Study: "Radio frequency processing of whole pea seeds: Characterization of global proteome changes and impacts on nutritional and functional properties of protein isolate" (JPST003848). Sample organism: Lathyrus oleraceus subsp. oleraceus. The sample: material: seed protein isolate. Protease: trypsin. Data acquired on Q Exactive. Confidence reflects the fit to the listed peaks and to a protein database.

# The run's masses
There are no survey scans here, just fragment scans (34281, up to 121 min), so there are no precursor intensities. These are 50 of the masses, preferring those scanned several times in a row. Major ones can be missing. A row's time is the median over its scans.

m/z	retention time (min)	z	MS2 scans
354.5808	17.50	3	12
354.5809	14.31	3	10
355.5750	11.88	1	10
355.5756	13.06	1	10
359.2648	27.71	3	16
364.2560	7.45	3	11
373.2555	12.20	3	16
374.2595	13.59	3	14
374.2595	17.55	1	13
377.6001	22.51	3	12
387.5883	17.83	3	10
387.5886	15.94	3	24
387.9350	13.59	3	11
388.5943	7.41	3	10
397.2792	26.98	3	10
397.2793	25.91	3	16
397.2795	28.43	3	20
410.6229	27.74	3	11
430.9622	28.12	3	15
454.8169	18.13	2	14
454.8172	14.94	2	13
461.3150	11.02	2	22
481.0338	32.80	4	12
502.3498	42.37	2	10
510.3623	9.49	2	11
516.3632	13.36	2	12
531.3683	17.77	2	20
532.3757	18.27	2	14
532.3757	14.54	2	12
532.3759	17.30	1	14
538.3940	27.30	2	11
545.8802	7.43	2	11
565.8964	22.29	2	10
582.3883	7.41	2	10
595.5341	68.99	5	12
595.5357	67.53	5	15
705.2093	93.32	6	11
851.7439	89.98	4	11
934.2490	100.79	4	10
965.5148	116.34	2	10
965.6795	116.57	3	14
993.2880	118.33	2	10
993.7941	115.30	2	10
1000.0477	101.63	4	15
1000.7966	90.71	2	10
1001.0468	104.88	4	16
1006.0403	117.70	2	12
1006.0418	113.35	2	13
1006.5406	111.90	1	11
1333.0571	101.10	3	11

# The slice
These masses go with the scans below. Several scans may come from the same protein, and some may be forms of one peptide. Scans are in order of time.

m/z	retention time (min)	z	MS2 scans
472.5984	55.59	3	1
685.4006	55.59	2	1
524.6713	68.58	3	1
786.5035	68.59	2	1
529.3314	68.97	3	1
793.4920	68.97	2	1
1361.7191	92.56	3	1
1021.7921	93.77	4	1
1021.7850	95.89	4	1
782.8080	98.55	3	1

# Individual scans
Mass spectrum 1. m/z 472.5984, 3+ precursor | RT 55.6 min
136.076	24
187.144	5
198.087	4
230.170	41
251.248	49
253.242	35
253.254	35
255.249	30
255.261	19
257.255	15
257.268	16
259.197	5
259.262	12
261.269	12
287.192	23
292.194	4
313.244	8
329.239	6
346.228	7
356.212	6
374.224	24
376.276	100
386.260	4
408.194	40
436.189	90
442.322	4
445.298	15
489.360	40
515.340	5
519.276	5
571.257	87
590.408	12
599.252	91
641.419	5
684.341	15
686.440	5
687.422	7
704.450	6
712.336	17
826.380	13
Ion assignments: 136.076 immonium Y, 230.170 tag ion, 259.197 a1, 287.192 b1, 376.276 y1, 408.194 a2, 436.189 b2, 489.360 y2, 571.257 a3, 590.408 y3, 599.252 b3, 684.341 a4, 686.440 y4-H2O, 687.422 y4-NH3, 704.450 y4, 712.336 b4, 826.380 b5
Shortlist:
1) [+229.1629]-GC[+45.9877]YINTLK[+229.1629] (strong)

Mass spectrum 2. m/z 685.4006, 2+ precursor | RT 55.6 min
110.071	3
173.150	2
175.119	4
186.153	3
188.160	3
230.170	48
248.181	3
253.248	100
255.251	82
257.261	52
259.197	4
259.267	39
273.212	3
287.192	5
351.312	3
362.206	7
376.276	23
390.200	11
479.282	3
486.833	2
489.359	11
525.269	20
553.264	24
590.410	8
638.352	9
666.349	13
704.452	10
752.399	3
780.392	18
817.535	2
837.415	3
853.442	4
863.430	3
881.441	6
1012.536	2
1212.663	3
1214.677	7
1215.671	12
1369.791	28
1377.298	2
Against scan 1, the neutral mass is about 45.99 Da lighter. The peaks in common include that scan's b1, y1, y2, y3 and y4. Shifted by that mass: that scan's b2 to 390.200, b3 to 553.264, b4 to 666.349, b5 to 780.392.
Ion assignments: 230.170 tag ion, 259.197 a1, 287.192 b1, 362.206 a2, 376.276 y1, 390.200 b2, 489.359 y2, 525.269 a3, 553.264 b3, 590.410 y3, 638.352 a4, 666.349 b4, 704.452 y4, 752.399 a5, 780.392 b5, 817.535 y5, 853.442 a6, 863.430 b6-H2O, 881.441 b6, 1369.791 p
Shortlist:
1) [+229.1629]-GCYINTLK[+229.1629] (strong)

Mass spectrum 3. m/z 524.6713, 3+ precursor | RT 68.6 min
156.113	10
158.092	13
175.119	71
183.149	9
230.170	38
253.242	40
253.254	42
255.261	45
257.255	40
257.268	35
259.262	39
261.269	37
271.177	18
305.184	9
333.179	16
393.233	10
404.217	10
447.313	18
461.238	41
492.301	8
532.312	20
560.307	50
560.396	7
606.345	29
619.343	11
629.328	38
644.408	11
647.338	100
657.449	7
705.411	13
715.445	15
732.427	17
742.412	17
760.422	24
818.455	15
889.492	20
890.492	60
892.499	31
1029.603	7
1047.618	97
Ion assignments: 230.170 tag ion, 393.233 b1, 447.313 y2, 492.301 b2, 560.396 y3, 606.345 b3, 657.449 y4, 705.411 b4
Shortlist:
1) [+229.1629]-YVNVPLPIAK[+229.1629] (strong)

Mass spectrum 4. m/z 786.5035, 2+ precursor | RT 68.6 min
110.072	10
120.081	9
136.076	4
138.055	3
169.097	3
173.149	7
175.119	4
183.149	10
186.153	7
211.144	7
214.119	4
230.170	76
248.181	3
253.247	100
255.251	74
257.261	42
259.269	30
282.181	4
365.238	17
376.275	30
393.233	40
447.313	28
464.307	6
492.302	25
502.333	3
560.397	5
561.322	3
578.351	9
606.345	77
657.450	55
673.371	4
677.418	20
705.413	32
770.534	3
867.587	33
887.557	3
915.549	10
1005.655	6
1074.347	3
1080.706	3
Same neutral mass as scan 3, at another charge and at about the same time. Recurring here: scan 3's b1, b2, b3, b4, y2, y3 and y4.
Ion assignments: 136.076 immonium Y, 183.149 int(PL-CO), 211.144 int(PL), 214.119 int(VN), 230.170 tag ion, 282.181 int(PIA), 365.238 a1, 376.275 y1, 393.233 b1, 447.313 y2, 464.307 a2, 492.302 b2, 560.397 y3, 578.351 a3, 606.345 b3, 657.450 y4, 677.418 a4, 705.413 b4, 770.534 y5, 867.587 y6, 887.557 a6, 915.549 b6, 1080.706 y8
Shortlist:
1) [+229.1629]-YVNVPLPIAK[+229.1629] (very strong)

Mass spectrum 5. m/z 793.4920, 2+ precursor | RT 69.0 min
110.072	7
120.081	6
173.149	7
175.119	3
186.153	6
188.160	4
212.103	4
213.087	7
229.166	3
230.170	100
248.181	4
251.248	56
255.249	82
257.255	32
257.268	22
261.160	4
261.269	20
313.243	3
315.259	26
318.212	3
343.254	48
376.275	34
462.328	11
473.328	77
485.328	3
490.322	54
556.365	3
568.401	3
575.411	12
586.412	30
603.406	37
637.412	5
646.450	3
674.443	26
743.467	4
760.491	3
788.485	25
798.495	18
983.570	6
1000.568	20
Ion assignments: 120.081 immonium F, 212.103 int(NP), 213.087 int(PD), 230.170 tag ion, 261.160 int(FL), 315.259 a1, 343.254 b1, 376.275 y1, 462.328 a2, 473.328 y2, 490.322 b2, 568.401 y3-H2O, 575.411 a3, 586.412 y3, 603.406 b3, 646.450 a4, 674.443 b4, 760.491 a5, 788.485 b5, 798.495 y5, 983.570 y7, 1000.568 b7
Shortlist:
1) [+229.1629]-LFLANPDLPK[+229.1629] (very strong)

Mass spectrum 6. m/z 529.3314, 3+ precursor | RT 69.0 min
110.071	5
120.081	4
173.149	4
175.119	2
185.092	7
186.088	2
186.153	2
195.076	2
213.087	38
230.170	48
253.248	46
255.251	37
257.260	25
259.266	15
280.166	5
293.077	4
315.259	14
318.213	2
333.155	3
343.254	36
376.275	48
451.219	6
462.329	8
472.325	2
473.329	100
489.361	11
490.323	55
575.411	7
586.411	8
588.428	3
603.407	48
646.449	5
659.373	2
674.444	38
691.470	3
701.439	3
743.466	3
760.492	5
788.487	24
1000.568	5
The same neutral mass as scan 5, in a different charge state and at about the same time. Shared peaks include scan 5's b2, b3, b4, b5, b7, y1, y2 and y3.
Ion assignments: 120.081 immonium F, 185.092 int(PD-CO), 186.088 int(AN), 213.087 int(PD), 230.170 tag ion, 315.259 a1, 343.254 b1, 376.275 y1, 462.329 a2, 473.329 y2, 490.323 b2, 575.411 a3, 586.411 y3, 603.407 b3, 646.449 a4, 674.444 b4, 701.439 y4, 760.492 a5, 788.487 b5, 1000.568 b7
Shortlist:
1) [+229.1629]-LFLANPDLPK[+229.1629] (very strong)

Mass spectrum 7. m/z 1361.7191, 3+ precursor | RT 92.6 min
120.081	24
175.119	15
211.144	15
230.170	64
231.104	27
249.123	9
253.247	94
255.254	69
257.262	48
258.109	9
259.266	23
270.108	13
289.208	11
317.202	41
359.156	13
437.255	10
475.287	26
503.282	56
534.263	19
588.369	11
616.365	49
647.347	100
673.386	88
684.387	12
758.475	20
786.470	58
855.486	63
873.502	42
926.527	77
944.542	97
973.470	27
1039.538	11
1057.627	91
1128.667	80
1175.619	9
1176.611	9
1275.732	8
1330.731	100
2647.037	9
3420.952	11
Ion assignments: 120.081 immonium F, 175.119 y1, 211.144 int(PL), 230.170 tag ion, 249.123 int(FT), 258.109 int(EQ), 289.208 a1, 317.202 b1, 359.156 int(TEQ), 475.287 a2, 503.282 b2, 534.263 y5, 588.369 a3, 616.365 b3, 647.347 y6, 673.386 b4, 684.387 int(DK[+229.1629]PN), 758.475 a5, 786.470 b5, 855.486 b6-H2O, 873.502 b6, 926.527 b7-H2O, 944.542 b7, 973.470 y9, 1039.538 y17^2+, 1057.627 b8, 1128.667 b9, 1275.732 b10, 1330.731 y10
Shortlist:
1) [+229.1629]-SWLGISALAFTEQIATSPLYTASDK[+229.1629]PNDIGNSTR (strong)

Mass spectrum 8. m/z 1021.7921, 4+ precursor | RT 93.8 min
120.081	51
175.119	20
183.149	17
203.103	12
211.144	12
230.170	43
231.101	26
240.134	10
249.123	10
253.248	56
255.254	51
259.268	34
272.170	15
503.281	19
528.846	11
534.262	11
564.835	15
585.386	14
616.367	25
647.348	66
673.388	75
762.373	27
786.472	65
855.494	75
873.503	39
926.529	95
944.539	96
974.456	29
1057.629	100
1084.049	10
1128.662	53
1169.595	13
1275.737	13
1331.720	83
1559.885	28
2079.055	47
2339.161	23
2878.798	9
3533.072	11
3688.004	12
Relative to scan 7, the neutral mass is about 1.00 Da heavier. Shared peaks include that scan's b6, b7, b8, b9, b10, y1, y5 and y6. Moved by the same mass: scan 7's y9 to 974.456, y10 to 1331.720.
Ion assignments: 120.081 immonium F, 175.119 y1, 183.149 int(PL-CO), 211.144 int(PL), 230.170 tag ion, 249.123 int(FT), 503.281 b2, 534.262 y5, 616.367 b3, 647.348 y6, 673.388 b4, 762.373 y7, 786.472 b5, 855.494 b6-H2O, 873.503 b6, 926.529 b7-H2O, 944.539 b7, 974.456 y9, 1057.629 b8, 1128.662 b9, 1169.595 y20^2+, 1275.737 b10, 1331.720 y10, 2079.055 y17
Shortlist:
1) [+229.1629]-SWLGISALAFTEQIATSPLYTASDK[+229.1629]PN[+0.9840]DIGNSTR (very strong)

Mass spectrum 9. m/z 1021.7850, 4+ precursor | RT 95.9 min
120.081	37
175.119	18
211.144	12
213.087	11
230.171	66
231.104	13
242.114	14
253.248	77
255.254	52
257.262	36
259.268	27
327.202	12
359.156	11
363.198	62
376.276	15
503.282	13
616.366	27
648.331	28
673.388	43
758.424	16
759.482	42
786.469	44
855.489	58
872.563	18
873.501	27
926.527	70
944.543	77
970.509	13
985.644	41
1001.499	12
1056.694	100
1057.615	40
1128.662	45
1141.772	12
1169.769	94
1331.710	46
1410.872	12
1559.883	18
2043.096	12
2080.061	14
Same precursor as scan 8, but 2 min later. A modification may sit on another residue here, which would move the fragments between the two sites. The peaks in common include that scan's b4, b5, b6, b7, b8, b9, y1 and y10.
Ion assignments: 120.081 immonium F, 175.119 y1, 211.144 int(PL), 230.171 tag ion, 231.104 y4-NH3^2+, 359.156 int(TEQ), 363.198 y3, 503.282 b2, 616.366 b3, 648.331 y6, 673.388 b4, 786.469 b5, 855.489 b6-H2O, 873.501 b6, 926.527 b7-H2O, 944.543 b7, 1057.615 b8, 1128.662 b9, 1331.710 y10
Shortlist:
1) [+229.1629]-SWLGISALAFTEQIATSPLYTASDK[+229.1629]PNDIGN[+0.9840]STR (strong)

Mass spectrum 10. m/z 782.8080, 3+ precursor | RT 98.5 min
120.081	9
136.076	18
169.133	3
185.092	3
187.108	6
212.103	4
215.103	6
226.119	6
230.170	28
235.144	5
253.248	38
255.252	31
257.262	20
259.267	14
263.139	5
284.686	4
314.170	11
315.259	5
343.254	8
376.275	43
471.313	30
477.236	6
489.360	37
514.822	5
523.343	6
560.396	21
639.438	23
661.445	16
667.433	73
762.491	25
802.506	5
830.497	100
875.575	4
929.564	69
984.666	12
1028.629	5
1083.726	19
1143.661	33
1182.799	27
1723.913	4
Ion assignments: 136.076 immonium Y, 187.108 int(VD-CO), 215.103 int(VD), 226.119 int(QP), 230.170 tag ion, 235.144 int(VY-CO), 263.139 int(VY), 314.170 int(VVD), 315.259 a1, 343.254 b1, 376.275 y1, 471.313 b2, 477.236 int(YVVD), 489.360 y2, 560.396 y3, 639.438 a4, 661.445 y4, 667.433 b4, 762.491 y5, 802.506 a5, 830.497 b5, 875.575 y6, 929.564 b6, 1028.629 b7, 1143.661 b8
Shortlist:
1) [+229.1629]-IQPVYVVDVASALTTALK[+229.1629] (very strong)

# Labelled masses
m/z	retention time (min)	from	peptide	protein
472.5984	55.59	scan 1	[+229.1629]-GC[+45.9877]YINTLK[+229.1629]	CBS domain-containing protein (A0A9D4X4N2)
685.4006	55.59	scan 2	[+229.1629]-GCYINTLK[+229.1629]	CBS domain-containing protein (A0A9D4X4N2)
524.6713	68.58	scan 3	[+229.1629]-YVNVPLPIAK[+229.1629]	NAD-dependent epimerase/dehydratase domain-containing protein (A0A9D4W523)
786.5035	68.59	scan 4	[+229.1629]-YVNVPLPIAK[+229.1629]	NAD-dependent epimerase/dehydratase domain-containing protein (A0A9D4W523)
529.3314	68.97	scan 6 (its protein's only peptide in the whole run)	[+229.1629]-LFLANPDLPK[+229.1629]	12-oxophytodienoate reductase 1 (A0A9D4VYV4) (rests on one peptide)
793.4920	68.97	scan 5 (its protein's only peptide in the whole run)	[+229.1629]-LFLANPDLPK[+229.1629]	12-oxophytodienoate reductase 1 (A0A9D4VYV4) (rests on one peptide)
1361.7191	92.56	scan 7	[+229.1629]-SWLGISALAFTEQIATSPLYTASDK[+229.1629]PNDIGNSTR	CBS domain-containing protein (A0A9D4X4N2)
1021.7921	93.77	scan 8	[+229.1629]-SWLGISALAFTEQIATSPLYTASDK[+229.1629]PN[+0.9840]DIGNSTR	CBS domain-containing protein (A0A9D4X4N2)
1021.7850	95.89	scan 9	[+229.1629]-SWLGISALAFTEQIATSPLYTASDK[+229.1629]PNDIGN[+0.9840]STR	CBS domain-containing protein (A0A9D4X4N2)
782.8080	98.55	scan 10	[+229.1629]-IQPVYVVDVASALTTALK[+229.1629]	NAD-dependent epimerase/dehydratase domain-containing protein (A0A9D4W523)

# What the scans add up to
- Scans 1, 2, 7, 8 and 9: 2 peptides of CBS domain-containing protein (KIW84_058323, A0A9D4X4N2). These scans cover residues 288-329 of its 387 residues.
- Scans 3, 4 and 10: 2 peptides of NAD-dependent epimerase/dehydratase domain-containing protein (KIW84_061756, A0A9D4W523). These scans cover residues 266-283 and 320-329 of its 415 residues.